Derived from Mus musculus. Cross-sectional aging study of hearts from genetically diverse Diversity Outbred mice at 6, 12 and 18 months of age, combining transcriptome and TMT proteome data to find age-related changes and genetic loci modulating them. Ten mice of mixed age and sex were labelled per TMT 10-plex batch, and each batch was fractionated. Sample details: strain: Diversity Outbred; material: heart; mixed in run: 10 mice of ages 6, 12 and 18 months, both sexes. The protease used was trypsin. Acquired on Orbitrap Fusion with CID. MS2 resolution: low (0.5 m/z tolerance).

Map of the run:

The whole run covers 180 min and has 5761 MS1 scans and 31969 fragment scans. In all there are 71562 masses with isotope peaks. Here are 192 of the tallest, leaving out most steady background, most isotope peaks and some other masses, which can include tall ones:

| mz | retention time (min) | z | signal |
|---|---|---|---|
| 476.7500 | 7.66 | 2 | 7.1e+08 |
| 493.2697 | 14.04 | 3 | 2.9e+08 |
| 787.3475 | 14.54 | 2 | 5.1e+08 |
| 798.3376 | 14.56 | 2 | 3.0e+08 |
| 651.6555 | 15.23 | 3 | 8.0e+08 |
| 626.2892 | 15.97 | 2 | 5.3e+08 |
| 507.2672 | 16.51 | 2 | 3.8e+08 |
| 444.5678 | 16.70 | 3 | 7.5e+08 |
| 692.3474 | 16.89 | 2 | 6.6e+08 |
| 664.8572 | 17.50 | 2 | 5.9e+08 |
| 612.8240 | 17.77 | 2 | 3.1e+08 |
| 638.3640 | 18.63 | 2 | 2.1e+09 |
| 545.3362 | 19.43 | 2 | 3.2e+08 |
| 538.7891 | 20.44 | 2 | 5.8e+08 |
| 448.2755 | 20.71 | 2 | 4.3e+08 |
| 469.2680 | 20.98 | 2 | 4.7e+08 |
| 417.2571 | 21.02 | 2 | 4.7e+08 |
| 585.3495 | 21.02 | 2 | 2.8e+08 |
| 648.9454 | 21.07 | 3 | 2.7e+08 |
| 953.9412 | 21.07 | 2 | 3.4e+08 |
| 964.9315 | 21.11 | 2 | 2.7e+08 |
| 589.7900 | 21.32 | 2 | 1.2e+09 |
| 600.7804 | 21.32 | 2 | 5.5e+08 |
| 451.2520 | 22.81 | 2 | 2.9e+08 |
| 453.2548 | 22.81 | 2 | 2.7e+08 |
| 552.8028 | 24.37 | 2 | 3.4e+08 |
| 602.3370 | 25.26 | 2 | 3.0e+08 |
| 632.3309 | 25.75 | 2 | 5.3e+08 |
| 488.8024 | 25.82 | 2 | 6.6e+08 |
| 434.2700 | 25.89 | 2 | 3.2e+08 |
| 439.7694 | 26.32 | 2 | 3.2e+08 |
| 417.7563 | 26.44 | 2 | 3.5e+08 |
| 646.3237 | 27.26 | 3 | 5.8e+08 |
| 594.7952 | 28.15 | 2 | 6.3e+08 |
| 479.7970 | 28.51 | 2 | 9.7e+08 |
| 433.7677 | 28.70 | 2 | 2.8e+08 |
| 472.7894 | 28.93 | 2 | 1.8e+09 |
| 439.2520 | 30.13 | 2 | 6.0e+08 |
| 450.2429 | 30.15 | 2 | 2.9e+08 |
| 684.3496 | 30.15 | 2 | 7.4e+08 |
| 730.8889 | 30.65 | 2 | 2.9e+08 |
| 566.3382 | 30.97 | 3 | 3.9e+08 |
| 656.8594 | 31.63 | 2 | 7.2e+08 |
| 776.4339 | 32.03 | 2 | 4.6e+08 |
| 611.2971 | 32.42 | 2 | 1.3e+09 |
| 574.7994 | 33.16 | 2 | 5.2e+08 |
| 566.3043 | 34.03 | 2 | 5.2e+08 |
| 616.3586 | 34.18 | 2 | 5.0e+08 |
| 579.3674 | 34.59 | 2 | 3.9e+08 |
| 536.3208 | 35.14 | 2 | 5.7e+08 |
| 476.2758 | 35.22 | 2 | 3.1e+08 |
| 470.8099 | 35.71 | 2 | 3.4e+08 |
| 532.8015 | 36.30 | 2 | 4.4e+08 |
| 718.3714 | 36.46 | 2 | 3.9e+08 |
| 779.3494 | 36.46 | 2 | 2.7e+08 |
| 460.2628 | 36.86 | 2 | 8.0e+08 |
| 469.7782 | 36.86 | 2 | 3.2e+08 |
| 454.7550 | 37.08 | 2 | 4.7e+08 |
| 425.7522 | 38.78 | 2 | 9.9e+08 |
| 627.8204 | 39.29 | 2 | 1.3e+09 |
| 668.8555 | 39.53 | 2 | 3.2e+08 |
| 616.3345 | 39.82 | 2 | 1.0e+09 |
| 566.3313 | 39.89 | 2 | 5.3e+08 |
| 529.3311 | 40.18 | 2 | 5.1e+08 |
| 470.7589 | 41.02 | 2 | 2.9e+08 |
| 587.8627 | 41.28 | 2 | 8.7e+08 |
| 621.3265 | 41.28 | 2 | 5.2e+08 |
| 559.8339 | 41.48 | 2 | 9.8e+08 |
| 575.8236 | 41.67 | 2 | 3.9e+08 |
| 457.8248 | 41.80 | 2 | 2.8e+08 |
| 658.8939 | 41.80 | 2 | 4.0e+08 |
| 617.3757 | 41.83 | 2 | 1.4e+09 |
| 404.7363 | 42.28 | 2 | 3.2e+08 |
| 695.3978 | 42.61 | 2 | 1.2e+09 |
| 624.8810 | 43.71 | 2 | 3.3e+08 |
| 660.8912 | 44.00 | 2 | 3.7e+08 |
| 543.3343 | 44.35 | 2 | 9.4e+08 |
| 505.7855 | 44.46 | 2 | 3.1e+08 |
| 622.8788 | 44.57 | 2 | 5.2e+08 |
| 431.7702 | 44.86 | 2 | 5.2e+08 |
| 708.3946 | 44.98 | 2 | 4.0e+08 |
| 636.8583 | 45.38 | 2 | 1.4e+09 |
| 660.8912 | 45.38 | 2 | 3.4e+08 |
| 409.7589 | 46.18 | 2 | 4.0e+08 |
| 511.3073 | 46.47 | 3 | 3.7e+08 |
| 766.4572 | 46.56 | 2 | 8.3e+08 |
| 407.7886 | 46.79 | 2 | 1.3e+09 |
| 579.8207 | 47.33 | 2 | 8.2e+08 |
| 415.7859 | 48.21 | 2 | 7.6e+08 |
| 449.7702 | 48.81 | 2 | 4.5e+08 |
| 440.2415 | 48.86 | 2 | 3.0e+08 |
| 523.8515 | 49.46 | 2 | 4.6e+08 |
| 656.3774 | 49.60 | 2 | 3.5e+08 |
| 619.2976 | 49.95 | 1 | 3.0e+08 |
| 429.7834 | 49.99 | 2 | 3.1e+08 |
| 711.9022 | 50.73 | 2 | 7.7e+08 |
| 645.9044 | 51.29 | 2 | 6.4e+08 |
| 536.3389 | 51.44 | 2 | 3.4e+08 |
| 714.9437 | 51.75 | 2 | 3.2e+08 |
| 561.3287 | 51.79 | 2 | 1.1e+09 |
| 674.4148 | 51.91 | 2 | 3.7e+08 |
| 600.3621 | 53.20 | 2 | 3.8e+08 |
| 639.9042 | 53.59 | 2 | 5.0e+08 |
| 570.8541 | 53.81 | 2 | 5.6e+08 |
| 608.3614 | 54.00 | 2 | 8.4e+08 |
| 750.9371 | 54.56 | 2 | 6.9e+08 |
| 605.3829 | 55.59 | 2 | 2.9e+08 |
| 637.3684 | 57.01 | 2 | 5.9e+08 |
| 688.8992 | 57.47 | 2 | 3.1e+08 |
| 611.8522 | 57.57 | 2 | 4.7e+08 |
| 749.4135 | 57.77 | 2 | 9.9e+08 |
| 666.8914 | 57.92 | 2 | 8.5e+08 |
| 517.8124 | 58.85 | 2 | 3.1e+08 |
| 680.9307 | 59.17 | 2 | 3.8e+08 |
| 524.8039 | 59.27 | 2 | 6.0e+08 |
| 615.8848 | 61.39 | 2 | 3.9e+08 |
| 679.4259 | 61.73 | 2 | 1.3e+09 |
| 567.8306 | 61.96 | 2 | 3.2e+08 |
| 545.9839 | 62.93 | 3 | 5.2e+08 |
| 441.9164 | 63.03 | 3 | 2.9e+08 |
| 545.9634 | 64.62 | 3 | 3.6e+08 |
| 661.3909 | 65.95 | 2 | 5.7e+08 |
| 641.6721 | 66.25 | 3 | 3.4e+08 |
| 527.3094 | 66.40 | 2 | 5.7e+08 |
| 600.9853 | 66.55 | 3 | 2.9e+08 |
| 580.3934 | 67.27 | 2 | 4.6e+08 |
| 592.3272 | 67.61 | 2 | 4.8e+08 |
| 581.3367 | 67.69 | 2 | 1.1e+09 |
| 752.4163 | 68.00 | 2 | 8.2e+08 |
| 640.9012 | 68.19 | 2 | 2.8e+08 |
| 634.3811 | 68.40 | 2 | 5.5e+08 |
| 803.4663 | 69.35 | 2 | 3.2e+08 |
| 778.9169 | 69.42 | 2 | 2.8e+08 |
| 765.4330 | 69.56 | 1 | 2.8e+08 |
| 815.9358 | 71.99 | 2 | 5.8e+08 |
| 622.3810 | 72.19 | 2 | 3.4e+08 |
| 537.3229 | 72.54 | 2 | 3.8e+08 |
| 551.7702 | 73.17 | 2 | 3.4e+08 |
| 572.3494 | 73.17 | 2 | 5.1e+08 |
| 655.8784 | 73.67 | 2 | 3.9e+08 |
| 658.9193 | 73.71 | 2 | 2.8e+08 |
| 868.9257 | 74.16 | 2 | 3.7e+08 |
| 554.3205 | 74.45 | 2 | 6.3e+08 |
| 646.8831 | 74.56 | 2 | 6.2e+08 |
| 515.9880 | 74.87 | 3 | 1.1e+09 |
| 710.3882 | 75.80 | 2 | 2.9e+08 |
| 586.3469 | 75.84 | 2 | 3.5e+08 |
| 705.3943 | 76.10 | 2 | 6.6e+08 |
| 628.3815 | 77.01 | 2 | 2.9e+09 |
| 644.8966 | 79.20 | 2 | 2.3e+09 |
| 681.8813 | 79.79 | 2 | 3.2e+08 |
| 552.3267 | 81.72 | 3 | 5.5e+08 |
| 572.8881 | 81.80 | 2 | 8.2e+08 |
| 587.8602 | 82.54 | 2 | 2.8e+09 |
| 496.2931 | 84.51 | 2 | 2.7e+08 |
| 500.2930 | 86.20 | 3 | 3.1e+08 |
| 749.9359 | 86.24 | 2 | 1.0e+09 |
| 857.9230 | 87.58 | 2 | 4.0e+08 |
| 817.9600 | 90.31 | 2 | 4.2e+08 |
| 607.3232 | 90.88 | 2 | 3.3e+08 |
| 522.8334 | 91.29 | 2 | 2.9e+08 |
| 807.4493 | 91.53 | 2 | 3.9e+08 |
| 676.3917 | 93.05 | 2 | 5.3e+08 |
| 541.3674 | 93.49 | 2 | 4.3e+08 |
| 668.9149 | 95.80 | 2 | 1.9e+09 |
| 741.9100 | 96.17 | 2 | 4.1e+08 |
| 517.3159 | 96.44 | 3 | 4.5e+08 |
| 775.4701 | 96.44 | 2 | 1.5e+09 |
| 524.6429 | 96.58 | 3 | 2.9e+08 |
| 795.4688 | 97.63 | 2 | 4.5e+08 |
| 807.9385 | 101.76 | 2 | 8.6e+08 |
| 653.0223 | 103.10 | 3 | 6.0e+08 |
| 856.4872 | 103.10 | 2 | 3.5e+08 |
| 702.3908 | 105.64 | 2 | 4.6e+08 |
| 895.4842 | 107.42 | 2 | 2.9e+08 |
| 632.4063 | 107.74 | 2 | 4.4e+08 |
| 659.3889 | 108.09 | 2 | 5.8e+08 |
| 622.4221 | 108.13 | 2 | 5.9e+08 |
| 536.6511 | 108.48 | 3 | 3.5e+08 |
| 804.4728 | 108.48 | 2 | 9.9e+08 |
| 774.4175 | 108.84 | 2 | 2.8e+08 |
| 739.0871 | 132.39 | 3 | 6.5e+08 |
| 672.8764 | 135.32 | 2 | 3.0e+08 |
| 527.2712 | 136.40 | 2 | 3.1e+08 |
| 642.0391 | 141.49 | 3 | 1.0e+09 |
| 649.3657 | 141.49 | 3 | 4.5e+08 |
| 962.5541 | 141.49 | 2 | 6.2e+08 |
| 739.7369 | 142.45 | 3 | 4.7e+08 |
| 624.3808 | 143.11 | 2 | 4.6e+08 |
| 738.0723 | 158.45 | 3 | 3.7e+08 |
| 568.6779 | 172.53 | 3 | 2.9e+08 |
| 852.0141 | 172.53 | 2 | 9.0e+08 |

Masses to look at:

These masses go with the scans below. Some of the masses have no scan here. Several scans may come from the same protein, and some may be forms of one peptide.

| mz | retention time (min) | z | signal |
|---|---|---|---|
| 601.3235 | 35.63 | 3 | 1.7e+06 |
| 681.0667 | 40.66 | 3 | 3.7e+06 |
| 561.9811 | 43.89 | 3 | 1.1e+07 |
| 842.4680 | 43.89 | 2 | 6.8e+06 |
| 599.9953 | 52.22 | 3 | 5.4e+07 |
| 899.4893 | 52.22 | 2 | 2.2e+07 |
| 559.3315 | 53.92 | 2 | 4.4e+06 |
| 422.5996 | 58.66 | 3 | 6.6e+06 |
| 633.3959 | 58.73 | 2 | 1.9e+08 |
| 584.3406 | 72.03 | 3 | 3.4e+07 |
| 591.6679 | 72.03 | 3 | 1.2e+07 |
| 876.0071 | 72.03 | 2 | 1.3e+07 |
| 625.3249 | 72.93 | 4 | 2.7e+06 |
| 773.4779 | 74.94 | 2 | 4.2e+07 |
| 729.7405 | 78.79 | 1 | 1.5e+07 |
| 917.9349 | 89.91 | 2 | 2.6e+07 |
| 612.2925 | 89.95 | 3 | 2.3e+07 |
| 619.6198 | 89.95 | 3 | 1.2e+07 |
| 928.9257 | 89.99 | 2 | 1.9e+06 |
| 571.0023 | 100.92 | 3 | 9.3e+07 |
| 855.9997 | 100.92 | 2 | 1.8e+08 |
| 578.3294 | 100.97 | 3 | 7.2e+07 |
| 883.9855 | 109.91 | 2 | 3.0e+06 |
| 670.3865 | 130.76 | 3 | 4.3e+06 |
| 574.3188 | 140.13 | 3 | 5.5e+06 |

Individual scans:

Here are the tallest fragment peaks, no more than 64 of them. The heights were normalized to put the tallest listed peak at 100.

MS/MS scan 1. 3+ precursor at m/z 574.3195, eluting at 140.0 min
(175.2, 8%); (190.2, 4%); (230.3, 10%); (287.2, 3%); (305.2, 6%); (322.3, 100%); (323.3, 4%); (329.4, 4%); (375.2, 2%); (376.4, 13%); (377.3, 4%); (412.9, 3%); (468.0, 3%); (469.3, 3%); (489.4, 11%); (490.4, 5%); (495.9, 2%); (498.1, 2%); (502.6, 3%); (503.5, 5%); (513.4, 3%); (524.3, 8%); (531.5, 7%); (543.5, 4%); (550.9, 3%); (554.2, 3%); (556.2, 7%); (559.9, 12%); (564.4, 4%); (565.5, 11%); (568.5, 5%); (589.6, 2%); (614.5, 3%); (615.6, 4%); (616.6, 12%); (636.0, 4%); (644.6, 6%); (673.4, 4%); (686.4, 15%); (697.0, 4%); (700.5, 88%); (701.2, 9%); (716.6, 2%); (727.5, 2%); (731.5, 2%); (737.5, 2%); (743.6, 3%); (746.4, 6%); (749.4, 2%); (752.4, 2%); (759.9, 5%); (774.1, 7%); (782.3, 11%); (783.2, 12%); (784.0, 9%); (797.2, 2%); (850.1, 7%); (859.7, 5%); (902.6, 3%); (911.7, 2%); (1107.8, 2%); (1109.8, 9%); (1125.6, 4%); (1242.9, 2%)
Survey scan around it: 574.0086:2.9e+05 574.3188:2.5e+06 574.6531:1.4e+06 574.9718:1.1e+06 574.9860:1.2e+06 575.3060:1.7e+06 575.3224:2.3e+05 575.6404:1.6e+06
Peptide call: [TMT6plex]-VTTISAGLIYEFR with a sodium ion in place of a proton (+21.982 Da); the site is not settled 90%
From: Titin (Ttn, A2ASS6)
Fragment matches:
175.2	y1
305.2	y2-NH3
322.3	y2
329.4	b1
495.9	y8++
503.5	a3
513.4	b3-H2O
531.5	b3
543.5	b9++
644.6	b4
697.0	y12++
700.5	b11++
749.4	y5
774.1	b12++
859.7	b7

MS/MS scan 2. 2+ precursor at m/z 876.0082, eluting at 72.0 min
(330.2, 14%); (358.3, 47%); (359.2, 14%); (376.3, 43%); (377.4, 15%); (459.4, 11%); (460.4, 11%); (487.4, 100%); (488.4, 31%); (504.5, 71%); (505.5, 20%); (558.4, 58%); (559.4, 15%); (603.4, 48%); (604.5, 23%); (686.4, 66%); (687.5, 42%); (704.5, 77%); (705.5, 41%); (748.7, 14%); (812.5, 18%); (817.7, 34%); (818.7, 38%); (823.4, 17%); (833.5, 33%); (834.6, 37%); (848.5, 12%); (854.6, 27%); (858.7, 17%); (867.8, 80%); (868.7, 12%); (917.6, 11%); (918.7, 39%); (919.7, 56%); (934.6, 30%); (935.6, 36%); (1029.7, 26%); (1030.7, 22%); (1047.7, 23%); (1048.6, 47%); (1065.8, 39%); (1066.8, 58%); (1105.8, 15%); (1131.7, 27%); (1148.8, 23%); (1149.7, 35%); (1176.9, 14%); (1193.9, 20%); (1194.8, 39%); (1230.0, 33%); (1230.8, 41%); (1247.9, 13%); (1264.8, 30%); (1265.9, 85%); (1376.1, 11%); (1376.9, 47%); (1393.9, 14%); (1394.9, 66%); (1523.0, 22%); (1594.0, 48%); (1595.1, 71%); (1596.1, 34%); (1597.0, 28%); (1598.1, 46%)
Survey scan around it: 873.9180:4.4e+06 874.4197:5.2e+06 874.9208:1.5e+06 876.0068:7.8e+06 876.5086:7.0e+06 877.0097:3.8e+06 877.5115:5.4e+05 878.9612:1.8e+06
Peptide call: [TMT6plex]-QEAQFTLTVQK[TMT6plex] 99%
From: Titin (Ttn, A2ASS6)
Fragment matches:
330.2	a1
358.3	b1
359.2	b1 13C
376.3	y1
377.4	y1 13C
459.4	a2
487.4	b2
488.4	b2 13C
504.5	y2
505.5	y2 13C
558.4	b3
559.4	b3 13C
603.4	y3
604.5	y3 13C
686.4	b4
704.5	y4
705.5	y4 13C
817.7	y5
833.5	b5
917.6	b6-NH3
918.7	y6
934.6	b6
1029.7	b7-H2O
1047.7	b7 or y7-H2O
1065.8	y7
1131.7	b8-NH3
1148.8	b8
1193.9	y8
1264.8	y9
1393.9	y10

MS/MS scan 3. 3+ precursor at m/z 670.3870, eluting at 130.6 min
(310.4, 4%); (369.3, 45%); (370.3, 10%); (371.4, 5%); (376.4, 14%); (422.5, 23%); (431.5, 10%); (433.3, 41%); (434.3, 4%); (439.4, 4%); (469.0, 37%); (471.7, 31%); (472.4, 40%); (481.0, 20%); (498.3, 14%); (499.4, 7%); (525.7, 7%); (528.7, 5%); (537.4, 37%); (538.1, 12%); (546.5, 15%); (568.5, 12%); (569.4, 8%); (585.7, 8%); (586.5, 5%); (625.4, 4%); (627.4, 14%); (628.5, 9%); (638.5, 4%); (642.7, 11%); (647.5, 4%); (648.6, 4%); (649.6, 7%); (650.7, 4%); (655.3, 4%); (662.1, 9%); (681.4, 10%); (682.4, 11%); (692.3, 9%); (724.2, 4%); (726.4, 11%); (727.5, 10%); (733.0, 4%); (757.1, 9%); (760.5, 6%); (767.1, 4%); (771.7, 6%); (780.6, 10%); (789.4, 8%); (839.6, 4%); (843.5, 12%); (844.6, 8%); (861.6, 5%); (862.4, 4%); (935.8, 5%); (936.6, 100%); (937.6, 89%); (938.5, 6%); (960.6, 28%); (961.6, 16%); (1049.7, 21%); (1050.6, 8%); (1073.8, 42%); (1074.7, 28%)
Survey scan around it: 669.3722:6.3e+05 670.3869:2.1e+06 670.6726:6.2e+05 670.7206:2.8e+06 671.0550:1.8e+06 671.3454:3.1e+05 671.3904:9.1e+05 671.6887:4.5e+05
Peptide call: [TMT6plex]-SATASLTVLPLVEEPPR 99%
From: Titin (Ttn, A2ASS6)
Fragment matches:
369.3	y3
431.5	b7++
469.0	y8++
471.7	b8-H2O++
481.0	b8++
498.3	y4
537.4	b9++
625.4	y11++
627.4	y5
642.7	b11++
647.5	b5
692.3	b12++
726.4	y6
760.5	b6
839.6	y7
843.5	b7-H2O
844.6	b7-H2O 13C
861.6	b7
936.6	y8
960.6	b8
961.6	b8 13C
1049.7	y9
1050.6	y9 13C
1073.8	b9
1074.7	b9 13C

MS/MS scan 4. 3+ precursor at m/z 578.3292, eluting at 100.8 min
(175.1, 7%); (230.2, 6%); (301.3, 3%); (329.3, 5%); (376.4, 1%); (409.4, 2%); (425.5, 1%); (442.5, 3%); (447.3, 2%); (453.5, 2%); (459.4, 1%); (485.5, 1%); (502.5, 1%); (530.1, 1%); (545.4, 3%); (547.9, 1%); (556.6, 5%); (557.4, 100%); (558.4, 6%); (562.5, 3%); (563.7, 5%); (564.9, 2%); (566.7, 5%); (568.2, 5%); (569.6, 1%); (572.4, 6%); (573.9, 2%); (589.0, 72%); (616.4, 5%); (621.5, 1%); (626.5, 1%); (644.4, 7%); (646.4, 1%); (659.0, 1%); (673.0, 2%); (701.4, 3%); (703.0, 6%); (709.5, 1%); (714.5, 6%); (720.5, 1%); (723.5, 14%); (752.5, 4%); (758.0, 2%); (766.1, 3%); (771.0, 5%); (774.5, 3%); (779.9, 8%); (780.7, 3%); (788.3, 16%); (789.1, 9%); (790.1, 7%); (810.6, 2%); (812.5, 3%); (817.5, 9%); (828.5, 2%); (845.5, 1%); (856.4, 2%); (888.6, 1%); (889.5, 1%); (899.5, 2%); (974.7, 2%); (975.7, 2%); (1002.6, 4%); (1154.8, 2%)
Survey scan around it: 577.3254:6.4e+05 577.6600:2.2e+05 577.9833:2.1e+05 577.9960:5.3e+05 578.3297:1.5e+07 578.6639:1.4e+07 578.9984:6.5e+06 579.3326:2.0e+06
Peptide call: unknown

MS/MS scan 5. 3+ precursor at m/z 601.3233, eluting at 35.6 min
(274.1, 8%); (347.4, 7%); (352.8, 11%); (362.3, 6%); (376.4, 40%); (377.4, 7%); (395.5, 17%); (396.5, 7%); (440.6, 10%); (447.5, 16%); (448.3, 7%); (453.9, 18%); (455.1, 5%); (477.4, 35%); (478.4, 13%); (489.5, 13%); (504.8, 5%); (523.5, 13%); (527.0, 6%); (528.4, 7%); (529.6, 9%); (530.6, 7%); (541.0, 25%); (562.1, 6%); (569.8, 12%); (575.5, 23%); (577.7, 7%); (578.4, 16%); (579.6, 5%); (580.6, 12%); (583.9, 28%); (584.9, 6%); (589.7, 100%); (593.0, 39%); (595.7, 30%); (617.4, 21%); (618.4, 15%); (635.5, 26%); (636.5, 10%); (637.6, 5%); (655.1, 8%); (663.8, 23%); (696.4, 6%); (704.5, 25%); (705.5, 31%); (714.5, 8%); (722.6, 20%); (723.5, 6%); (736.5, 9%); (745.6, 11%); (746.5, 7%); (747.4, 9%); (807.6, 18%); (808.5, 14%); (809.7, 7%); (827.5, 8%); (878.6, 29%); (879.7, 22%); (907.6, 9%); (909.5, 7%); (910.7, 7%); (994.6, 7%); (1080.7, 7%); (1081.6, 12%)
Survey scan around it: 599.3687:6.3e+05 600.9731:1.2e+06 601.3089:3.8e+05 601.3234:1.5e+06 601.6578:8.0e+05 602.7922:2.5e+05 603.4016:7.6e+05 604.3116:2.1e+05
Peptide call: [TMT6plex]-YEITAAN[Deamidated]SSGTTK[TMT6plex] 75%
From: Titin (Ttn, A2ASS6), if the peptide is right
Fragment matches:
376.4	y1
377.4	y1 13C
453.9	y7-H2O++
477.4	y2
478.4	y2 13C
489.5	y8-H2O++
541.0	b8++
575.5	b9-H2O++ or y10-H2O++
578.4	y3
579.6	y3 13C
595.7	precursor-H2O+++
635.5	y4
636.5	y4 13C
663.8	b11++
704.5	y5-H2O
705.5	y12++
722.6	y5
723.5	y5 13C
736.5	b4
807.6	b5
878.6	b6
907.6	y7-NH3
1080.7	b8

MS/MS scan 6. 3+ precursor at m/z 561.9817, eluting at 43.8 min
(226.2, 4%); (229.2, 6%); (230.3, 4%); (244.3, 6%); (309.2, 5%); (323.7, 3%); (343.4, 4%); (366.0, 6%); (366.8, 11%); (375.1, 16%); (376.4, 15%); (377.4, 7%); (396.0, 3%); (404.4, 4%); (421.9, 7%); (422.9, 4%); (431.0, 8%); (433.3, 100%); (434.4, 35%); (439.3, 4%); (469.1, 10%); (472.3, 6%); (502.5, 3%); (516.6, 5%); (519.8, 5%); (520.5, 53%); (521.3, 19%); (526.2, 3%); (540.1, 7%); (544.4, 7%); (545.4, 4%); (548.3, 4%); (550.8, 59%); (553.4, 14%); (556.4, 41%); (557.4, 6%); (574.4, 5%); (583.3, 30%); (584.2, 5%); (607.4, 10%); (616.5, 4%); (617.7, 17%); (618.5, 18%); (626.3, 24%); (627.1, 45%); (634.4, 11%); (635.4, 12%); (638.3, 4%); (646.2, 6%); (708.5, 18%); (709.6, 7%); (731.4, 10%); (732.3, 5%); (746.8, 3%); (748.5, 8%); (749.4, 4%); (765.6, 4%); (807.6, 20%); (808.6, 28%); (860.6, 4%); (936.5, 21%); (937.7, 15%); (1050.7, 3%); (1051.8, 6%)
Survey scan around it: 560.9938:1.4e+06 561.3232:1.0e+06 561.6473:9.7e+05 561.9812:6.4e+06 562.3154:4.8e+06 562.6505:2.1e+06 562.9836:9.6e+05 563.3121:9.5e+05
Peptide call: [TMT6plex]-YTLTVENNSGK[TMT6plex] 99%
From: Titin (Ttn, A2ASS6)
Fragment matches:
375.1	y5++
376.4	y1
404.4	b5++
433.3	y2
434.4	y2 13C
439.3	y6++
469.1	b6++
520.5	y3
521.3	y3 13C
556.4	precursor-H2O+++
583.3	b8++
607.4	b3
616.5	y4-H2O
626.3	b9++
634.4	y4
708.5	b4
709.6	b4 13C
748.5	y5
749.4	y5 13C
807.6	b5
936.5	b6
937.7	b6 13C
1050.7	b7

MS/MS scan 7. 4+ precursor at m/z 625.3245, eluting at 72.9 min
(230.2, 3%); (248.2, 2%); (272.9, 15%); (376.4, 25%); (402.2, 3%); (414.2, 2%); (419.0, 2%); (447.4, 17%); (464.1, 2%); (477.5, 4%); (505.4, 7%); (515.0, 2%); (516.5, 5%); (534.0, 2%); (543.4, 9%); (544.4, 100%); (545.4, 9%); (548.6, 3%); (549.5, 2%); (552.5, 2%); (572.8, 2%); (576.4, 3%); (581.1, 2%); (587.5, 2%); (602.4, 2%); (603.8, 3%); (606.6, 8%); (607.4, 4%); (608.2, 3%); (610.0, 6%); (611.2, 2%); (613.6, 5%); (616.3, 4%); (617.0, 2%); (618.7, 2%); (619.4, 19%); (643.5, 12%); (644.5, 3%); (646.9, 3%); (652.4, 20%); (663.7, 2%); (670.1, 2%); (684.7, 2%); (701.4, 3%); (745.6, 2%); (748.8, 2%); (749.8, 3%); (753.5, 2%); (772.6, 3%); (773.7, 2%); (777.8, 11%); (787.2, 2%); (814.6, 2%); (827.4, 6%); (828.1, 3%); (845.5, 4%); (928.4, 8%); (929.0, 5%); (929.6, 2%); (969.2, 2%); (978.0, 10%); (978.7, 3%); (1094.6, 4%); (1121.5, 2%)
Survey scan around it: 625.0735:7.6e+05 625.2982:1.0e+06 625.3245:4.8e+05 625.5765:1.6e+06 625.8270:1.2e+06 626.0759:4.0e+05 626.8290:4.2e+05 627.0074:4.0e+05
Peptide call: [TMT6plex]-ATNQGGSVSGTASLEVEVPAK[TMT6plex] plus a calcium ion in place of two protons (+37.947 Da), site not determined 90%
From: Titin (Ttn, A2ASS6)
Fragment matches:
272.9	y3++
376.4	y1
447.4	y2
544.4	y3
545.4	y3 13C
576.4	y8++
643.5	y4
701.4	b5
772.6	y5
777.8	y13++
814.6	b15++
845.5	b7
978.0	b18++

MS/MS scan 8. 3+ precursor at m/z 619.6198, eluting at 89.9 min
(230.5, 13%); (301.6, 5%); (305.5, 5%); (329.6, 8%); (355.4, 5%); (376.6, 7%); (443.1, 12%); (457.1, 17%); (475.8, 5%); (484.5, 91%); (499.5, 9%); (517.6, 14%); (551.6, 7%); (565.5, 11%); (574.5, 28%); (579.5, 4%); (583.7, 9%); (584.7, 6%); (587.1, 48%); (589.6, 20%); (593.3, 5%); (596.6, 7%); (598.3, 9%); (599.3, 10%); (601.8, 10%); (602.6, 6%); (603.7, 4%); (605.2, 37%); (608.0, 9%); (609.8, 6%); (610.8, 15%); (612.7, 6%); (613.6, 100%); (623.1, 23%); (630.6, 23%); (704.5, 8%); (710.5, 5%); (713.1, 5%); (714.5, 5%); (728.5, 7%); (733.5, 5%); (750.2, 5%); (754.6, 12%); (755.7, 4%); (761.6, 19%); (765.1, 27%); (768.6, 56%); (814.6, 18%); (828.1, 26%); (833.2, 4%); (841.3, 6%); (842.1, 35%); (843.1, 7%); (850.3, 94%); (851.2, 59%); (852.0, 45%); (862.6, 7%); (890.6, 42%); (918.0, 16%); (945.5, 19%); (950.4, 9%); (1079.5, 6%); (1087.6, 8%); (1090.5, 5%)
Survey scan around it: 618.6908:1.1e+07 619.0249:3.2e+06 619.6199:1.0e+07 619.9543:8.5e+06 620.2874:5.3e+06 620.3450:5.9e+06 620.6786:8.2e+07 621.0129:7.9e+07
Peptide call: [TMT6plex]-VTSLMEGC[Carbamidomethyl]DYQFR, carrying a sodium ion in place of a proton (+21.982 Da) at an undetermined site 90%
From: Titin (Ttn, A2ASS6)
Fragment matches:
484.5	y7++
499.5	b3-H2O
623.1	b9++
630.6	b4
704.5	b10++
714.5	y11++
761.6	b5
765.1	y12++
768.6	b11++
833.2	b12-H2O++
842.1	b12++
890.6	b6
950.4	y7-NH3
1079.5	y8-NH3

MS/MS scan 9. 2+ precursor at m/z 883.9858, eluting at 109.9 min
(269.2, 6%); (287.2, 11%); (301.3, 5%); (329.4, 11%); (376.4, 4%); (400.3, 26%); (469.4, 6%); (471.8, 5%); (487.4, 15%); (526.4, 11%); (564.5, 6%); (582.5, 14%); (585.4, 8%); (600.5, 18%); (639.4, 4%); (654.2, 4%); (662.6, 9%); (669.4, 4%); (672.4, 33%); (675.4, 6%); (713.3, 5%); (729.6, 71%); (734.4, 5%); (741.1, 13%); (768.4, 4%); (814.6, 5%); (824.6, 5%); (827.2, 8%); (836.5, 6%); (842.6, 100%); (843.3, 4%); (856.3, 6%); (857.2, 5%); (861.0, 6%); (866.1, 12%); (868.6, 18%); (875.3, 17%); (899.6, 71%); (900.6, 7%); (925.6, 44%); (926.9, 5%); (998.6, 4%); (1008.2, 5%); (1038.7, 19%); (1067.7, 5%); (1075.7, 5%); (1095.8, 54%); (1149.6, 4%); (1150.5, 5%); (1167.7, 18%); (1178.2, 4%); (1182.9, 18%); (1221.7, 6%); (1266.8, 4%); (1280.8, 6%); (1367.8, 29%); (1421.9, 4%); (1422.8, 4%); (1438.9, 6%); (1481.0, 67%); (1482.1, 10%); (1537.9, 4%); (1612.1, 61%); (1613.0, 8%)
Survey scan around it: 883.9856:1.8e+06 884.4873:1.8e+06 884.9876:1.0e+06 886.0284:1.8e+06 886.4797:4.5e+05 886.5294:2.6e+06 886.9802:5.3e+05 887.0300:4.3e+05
Peptide call: [TMT6plex]-VASIEIGPVSGQIMH 99%
From: Titin (Ttn, A2ASS6)
Fragment matches:
269.2	y2-H2O
287.2	y2
301.3	a1
329.4	b1
400.3	y3 or b2
469.4	b3-H2O
487.4	b3
582.5	b4-H2O
585.4	y5
600.5	b4
672.4	y6
729.6	b5
814.6	a6
824.6	b6-H2O
842.6	b6
868.6	y8
875.3	precursor-H2O++
899.6	b7
900.6	b7 13C
925.6	y9
1038.7	y10
1067.7	a9
1095.8	b9
1149.6	y11-H2O
1167.7	y11
1182.9	b10
1280.8	y12
1367.8	y13 or b12
1421.9	y14-NH3
1422.8	y14-NH3 13C
1438.9	y14
1481.0	b13
1482.1	b13 13C
1612.1	b14
1613.0	b14 13C

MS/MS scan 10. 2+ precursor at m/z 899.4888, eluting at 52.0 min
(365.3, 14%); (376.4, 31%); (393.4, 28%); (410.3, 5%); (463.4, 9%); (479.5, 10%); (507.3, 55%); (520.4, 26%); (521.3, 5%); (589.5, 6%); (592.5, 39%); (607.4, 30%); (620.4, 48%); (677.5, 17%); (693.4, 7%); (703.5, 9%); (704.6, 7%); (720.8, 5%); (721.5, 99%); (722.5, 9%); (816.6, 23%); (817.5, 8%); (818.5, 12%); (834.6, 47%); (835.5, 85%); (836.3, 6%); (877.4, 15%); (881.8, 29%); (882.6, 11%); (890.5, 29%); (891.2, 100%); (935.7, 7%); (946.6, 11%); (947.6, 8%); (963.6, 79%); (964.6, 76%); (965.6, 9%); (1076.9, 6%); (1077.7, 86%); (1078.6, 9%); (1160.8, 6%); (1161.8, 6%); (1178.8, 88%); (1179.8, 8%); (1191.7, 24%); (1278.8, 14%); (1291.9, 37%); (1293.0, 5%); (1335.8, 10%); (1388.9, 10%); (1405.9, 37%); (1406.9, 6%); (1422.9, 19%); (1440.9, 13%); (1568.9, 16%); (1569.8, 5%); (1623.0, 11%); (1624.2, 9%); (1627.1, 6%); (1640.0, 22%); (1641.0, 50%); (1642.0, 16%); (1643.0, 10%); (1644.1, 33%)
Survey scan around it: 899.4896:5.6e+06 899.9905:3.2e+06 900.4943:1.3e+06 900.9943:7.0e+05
Peptide call: [TMT6plex]-YNLTLENNSGSK[TMT6plex] 99%
From: Titin (Ttn, A2ASS6)
Fragment matches:
365.3	a1
376.4	y1
393.4	b1
463.4	y2
479.5	a2
507.3	b2
520.4	y3
521.3	y3 13C
589.5	y4-H2O
592.5	a3
607.4	y4
620.4	b3
693.4	a4
703.5	b4-H2O or y5-H2O
721.5	y5 or b4
816.6	b5-H2O
818.5	y6-NH3
834.6	b5
835.5	y6
890.5	precursor-H2O++
935.7	a6
946.6	b6-NH3 or y7-H2O
963.6	b6
964.6	y7
965.6	y7 13C
1077.7	y8
1078.6	y8 13C
1160.8	y9-H2O
1161.8	y9-NH3
1178.8	y9
1179.8	y9 13C
1191.7	b8
1278.8	b9
1291.9	y10
1293.0	y10 13C
1335.8	b10
1405.9	y11
1406.9	y11 13C
1422.9	b11

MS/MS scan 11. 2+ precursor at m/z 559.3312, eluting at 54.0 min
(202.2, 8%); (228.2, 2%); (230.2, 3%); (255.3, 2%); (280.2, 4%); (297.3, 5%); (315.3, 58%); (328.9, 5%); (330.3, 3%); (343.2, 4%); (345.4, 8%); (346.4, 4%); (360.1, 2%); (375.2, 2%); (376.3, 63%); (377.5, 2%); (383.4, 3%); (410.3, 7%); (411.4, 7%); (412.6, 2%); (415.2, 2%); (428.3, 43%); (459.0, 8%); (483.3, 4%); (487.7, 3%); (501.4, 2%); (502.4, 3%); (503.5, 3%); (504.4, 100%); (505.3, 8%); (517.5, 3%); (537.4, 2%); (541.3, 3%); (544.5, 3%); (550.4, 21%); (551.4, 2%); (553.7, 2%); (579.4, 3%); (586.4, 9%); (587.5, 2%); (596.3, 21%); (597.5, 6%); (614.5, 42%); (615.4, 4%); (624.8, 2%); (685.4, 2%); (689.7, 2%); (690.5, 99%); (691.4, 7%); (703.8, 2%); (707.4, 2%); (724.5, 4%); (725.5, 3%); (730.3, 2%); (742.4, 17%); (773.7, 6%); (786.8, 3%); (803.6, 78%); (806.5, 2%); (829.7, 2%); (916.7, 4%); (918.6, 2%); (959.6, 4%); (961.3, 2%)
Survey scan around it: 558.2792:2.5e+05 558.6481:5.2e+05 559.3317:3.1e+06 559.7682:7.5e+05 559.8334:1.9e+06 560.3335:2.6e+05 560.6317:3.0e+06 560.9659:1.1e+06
Peptide call: NSILWQK[TMT6plex] 99%
From: Titin (Ttn, A2ASS6)
Fragment matches:
202.2	b2
297.3	b3-H2O
315.3	b3
376.3	y1
377.5	y1 13C
410.3	b4-H2O
428.3	b4
504.4	y2
505.3	y2 13C
550.4	precursor-H2O++
586.4	a5
596.3	b5-H2O
614.5	b5
615.4	b5 13C
690.5	y3
691.4	y3 13C
724.5	b6-H2O
742.4	b6
803.6	y4
916.7	y5

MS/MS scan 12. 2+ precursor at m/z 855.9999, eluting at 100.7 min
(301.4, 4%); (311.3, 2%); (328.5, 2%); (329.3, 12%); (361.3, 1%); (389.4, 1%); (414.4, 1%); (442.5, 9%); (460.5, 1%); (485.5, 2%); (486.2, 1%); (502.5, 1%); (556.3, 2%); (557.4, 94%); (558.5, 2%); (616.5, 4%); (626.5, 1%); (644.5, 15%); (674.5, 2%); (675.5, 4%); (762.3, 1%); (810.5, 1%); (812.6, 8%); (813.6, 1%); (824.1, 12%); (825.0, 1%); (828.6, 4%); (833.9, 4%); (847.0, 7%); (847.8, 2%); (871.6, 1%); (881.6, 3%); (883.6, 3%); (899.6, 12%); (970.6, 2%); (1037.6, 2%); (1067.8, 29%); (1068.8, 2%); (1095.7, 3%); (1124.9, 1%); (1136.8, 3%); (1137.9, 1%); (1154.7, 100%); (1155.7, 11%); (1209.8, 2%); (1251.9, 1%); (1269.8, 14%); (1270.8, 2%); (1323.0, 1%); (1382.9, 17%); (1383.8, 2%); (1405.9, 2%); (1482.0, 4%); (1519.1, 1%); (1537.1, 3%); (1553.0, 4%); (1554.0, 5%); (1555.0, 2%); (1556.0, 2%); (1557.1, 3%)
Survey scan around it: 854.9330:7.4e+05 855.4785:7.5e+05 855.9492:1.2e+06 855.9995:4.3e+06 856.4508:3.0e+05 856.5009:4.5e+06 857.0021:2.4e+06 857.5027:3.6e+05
Peptide call: [TMT6plex]-VLDSPSAPVNLTIR 99%
From: Titin (Ttn, A2ASS6)
Fragment matches:
301.4	a1
329.3	b1
414.4	a2
442.5	b2 or y8++
485.5	y4-NH3
557.4	b3
558.5	b3 13C
644.5	b4
810.5	b6-H2O
812.6	y7
813.6	y7 13C
828.6	b6
847.0	precursor-H2O++
881.6	b7-H2O
883.6	y8
899.6	b7
970.6	y9
1067.8	y10
1068.8	y10 13C
1095.7	b9
1136.8	y11-H2O
1137.9	y11-H2O 13C
1154.7	y11
1155.7	y11 13C
1209.8	b10
1269.8	y12
1270.8	y12 13C
1382.9	y13
1383.8	y13 13C
1537.1	b13

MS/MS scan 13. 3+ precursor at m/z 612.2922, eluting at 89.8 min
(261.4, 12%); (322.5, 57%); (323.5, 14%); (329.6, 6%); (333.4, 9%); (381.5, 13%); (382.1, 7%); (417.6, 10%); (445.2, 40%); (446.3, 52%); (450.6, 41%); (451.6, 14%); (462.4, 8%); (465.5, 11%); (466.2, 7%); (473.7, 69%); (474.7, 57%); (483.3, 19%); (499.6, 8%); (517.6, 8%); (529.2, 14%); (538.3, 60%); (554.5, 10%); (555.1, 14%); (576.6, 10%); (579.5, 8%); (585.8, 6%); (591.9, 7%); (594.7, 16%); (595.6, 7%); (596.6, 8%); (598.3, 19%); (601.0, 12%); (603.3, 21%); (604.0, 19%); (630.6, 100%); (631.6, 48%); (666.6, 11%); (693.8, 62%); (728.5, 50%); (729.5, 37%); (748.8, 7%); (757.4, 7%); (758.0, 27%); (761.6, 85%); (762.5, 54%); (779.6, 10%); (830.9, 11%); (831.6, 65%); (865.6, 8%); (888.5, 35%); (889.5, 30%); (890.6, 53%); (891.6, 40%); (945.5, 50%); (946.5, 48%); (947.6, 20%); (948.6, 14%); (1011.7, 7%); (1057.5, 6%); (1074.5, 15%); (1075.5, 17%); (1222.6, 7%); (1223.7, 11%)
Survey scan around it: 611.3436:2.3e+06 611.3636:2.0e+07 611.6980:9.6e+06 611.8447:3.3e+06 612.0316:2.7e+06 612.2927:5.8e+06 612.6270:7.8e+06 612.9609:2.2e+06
Compared with scan 8, the neutral mass is about 21.98 Da lighter. Shared peaks include that scan's b4, b5 and b6. Shifted by that mass, divided by the ion's charge: scan 8's b11++ to 757.4, b12++ to 830.9.
Peptide call: [TMT6plex]-VTSLMEGC[Carbamidomethyl]DYQFR 99%
From: Titin (Ttn, A2ASS6)
Fragment matches:
322.5	y2
329.6	b1
381.5	b5++
450.6	y3
451.6	y3 13C
465.5	b7-H2O++
499.6	b3-H2O
517.6	b3
554.5	b8++
596.6	y4-NH3
630.6	b4
631.6	b4 13C
728.5	y5
757.4	b11++
761.6	b5
762.5	b5 13C
830.9	b12++
888.5	y6
890.6	b6
945.5	y7
1057.5	y8-NH3
1074.5	y8
1222.6	b9

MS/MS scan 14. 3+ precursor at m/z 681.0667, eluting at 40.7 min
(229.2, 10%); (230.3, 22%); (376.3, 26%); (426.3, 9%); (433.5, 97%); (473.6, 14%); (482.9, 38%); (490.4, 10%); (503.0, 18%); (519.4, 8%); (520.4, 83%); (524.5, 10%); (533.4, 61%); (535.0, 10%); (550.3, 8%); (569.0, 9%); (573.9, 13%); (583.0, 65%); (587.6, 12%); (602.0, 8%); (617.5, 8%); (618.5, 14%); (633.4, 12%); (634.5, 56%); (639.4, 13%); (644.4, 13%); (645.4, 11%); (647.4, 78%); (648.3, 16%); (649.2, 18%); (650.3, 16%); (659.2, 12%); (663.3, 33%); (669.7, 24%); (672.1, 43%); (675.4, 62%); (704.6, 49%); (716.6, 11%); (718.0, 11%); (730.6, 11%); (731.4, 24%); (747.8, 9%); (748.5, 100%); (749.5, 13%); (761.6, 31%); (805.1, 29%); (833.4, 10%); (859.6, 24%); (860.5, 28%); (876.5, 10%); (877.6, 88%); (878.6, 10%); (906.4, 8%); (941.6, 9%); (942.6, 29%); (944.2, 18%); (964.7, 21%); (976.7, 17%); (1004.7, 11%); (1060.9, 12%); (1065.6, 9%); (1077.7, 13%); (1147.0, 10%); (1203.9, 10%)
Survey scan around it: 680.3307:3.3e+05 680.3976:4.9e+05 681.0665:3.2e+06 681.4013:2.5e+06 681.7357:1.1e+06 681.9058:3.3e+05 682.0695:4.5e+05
Compared with scan 6, the neutral mass is about 357.25 Da heavier. The peaks in common include scan 6's y1, y2, y3, y4 and y5. Shifted by that mass, divided by the ion's charge: that scan's b3 to 964.7 (b4 here), b4 to 1065.6 (b5 here), b5++ to 583.0 (b6++ here), b6++ to 647.4 (b7++ here), b8++ to 761.6 (b9++ here).
Peptide call: [TMT6plex]-K[TMT6plex]YTLTVENNSGK[TMT6plex] 99%
From: Titin (Ttn, A2ASS6)
Fragment matches:
376.3	y1
426.3	b3++
433.5	y2
482.9	b4++
520.4	y3
533.4	b5++
573.9	b6-H2O++
583.0	b6++
587.6	b1
634.5	y4
647.4	b7++
675.4	precursor-H2O+++
704.6	b8++
731.4	y5-NH3
748.5	y5
749.5	y5 13C
761.6	b9++
805.1	b10++
859.6	y6-H2O
860.5	y6-NH3
877.6	y6
878.6	y6 13C
964.7	b4
976.7	y7
1065.6	b5
1077.7	y8

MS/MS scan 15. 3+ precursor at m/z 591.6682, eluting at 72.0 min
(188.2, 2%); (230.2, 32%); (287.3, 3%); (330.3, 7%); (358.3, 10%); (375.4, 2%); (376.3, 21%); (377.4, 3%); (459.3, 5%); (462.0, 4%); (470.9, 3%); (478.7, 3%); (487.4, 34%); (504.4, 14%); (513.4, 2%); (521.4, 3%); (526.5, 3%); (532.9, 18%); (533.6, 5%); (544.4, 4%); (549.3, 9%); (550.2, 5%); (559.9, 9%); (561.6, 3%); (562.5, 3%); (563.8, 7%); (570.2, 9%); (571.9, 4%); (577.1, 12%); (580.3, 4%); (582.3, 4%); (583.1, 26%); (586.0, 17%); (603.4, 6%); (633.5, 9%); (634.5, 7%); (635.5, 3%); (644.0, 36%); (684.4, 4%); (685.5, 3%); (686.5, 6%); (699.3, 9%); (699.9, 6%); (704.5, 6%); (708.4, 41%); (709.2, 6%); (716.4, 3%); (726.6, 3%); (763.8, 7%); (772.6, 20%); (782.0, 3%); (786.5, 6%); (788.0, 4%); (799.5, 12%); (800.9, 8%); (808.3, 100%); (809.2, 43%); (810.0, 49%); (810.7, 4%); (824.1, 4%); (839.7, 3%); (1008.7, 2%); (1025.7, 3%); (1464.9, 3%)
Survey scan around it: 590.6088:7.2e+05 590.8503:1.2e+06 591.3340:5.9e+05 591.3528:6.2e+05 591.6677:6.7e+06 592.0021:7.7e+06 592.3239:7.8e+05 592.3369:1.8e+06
Peptide call: no reliable match

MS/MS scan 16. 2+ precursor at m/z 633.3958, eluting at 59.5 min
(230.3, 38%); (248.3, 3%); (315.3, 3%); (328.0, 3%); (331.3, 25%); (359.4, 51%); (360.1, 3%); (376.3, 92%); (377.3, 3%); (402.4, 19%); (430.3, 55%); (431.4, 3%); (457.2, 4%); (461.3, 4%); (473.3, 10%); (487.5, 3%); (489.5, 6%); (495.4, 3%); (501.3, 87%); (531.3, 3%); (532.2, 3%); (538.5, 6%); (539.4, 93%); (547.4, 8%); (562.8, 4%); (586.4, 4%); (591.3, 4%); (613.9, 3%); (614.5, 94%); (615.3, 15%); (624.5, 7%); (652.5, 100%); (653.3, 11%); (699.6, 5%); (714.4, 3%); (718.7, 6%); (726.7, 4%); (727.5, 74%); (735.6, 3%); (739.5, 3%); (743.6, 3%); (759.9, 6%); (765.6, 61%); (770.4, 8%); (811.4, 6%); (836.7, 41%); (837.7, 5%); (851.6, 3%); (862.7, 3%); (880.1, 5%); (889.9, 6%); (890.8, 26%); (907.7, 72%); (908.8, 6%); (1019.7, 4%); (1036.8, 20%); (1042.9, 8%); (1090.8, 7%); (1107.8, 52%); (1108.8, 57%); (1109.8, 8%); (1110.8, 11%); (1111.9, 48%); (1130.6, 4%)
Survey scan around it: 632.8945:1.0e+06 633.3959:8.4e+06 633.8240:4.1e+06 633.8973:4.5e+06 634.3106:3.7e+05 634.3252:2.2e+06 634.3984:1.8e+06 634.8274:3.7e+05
Peptide call: [TMT6plex]-EAAILYK[TMT6plex] 99%
From: Titin (Ttn, A2ASS6)
Fragment matches:
331.3	a1
359.4	b1
376.3	y1
377.3	y1 13C
402.4	a2
430.3	b2
431.4	b2 13C
473.3	a3
501.3	b3
539.4	y2
586.4	a4
614.5	b4
624.5	precursor-H2O++
652.5	y3
653.3	y3 13C
727.5	b5
765.6	y4
836.7	y5
837.7	y5 13C
890.8	b6 or y6-NH3
907.7	y6
908.8	y6 13C

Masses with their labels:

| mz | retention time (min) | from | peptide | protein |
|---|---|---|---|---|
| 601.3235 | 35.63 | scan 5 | [TMT6plex]-YEITAAN[Deamidated]SSGTTK[TMT6plex] (uncertain) | Ttn, if the peptide is right |
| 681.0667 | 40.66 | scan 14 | [TMT6plex]-K[TMT6plex]YTLTVENNSGK[TMT6plex] | Ttn |
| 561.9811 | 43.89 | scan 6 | [TMT6plex]-YTLTVENNSGK[TMT6plex] | Ttn |
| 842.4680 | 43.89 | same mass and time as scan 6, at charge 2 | [TMT6plex]-YTLTVENNSGK[TMT6plex] | Ttn |
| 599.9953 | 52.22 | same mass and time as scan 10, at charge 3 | [TMT6plex]-YNLTLENNSGSK[TMT6plex] | Ttn |
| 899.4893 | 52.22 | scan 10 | [TMT6plex]-YNLTLENNSGSK[TMT6plex] | Ttn |
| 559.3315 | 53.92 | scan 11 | NSILWQK[TMT6plex] | Ttn |
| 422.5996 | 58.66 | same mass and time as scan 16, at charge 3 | [TMT6plex]-EAAILYK[TMT6plex] | Ttn |
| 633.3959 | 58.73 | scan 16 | [TMT6plex]-EAAILYK[TMT6plex] | Ttn |
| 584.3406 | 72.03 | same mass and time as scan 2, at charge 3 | [TMT6plex]-QEAQFTLTVQK[TMT6plex] | Ttn |
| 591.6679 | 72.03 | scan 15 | not assigned | - |
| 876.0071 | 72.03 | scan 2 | [TMT6plex]-QEAQFTLTVQK[TMT6plex] | Ttn |
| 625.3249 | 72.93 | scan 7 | [TMT6plex]-ATNQGGSVSGTASLEVEVPAK[TMT6plex] with a calcium ion in place of two protons (+37.947 Da) (unlocalised) | Ttn |
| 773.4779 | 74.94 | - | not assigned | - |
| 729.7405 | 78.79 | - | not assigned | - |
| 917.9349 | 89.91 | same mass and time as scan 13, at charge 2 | [TMT6plex]-VTSLMEGC[Carbamidomethyl]DYQFR | Ttn |
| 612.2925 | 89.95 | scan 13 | [TMT6plex]-VTSLMEGC[Carbamidomethyl]DYQFR | Ttn |
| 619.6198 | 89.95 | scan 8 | [TMT6plex]-VTSLMEGC[Carbamidomethyl]DYQFR with a sodium ion in place of a proton (+21.982 Da) (unlocalised) | Ttn |
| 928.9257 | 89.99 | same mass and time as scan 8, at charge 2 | [TMT6plex]-VTSLMEGC[Carbamidomethyl]DYQFR + a sodium ion in place of a proton (+21.982 Da) (site open) | Ttn |
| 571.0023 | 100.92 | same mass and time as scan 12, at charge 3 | [TMT6plex]-VLDSPSAPVNLTIR | Ttn |
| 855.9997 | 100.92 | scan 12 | [TMT6plex]-VLDSPSAPVNLTIR | Ttn |
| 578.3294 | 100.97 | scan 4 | not assigned | - |
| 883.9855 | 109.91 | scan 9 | [TMT6plex]-VASIEIGPVSGQIMH | Ttn |
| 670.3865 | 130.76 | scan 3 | [TMT6plex]-SATASLTVLPLVEEPPR | Ttn |
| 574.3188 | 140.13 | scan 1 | [TMT6plex]-VTTISAGLIYEFR and a sodium ion in place of a proton (+21.982 Da), position not fixed by the fragments | Ttn |

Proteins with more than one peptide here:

- Scans 1, 2, 3, 6, 7, 8, 9, 10, 11, 12, 13, 14 and 16: 12 peptides of Titin (Ttn, A2ASS6). These scans cover residues 26965-26976, 26984-26997, 28501-28507, 28520-28532, 30214-30225, 31091-31103, 32793-32813, 33351-33365, 33725-33731, 34431-34441 and 35005-35021 of its 35213 residues. Scan 5 may belong here too.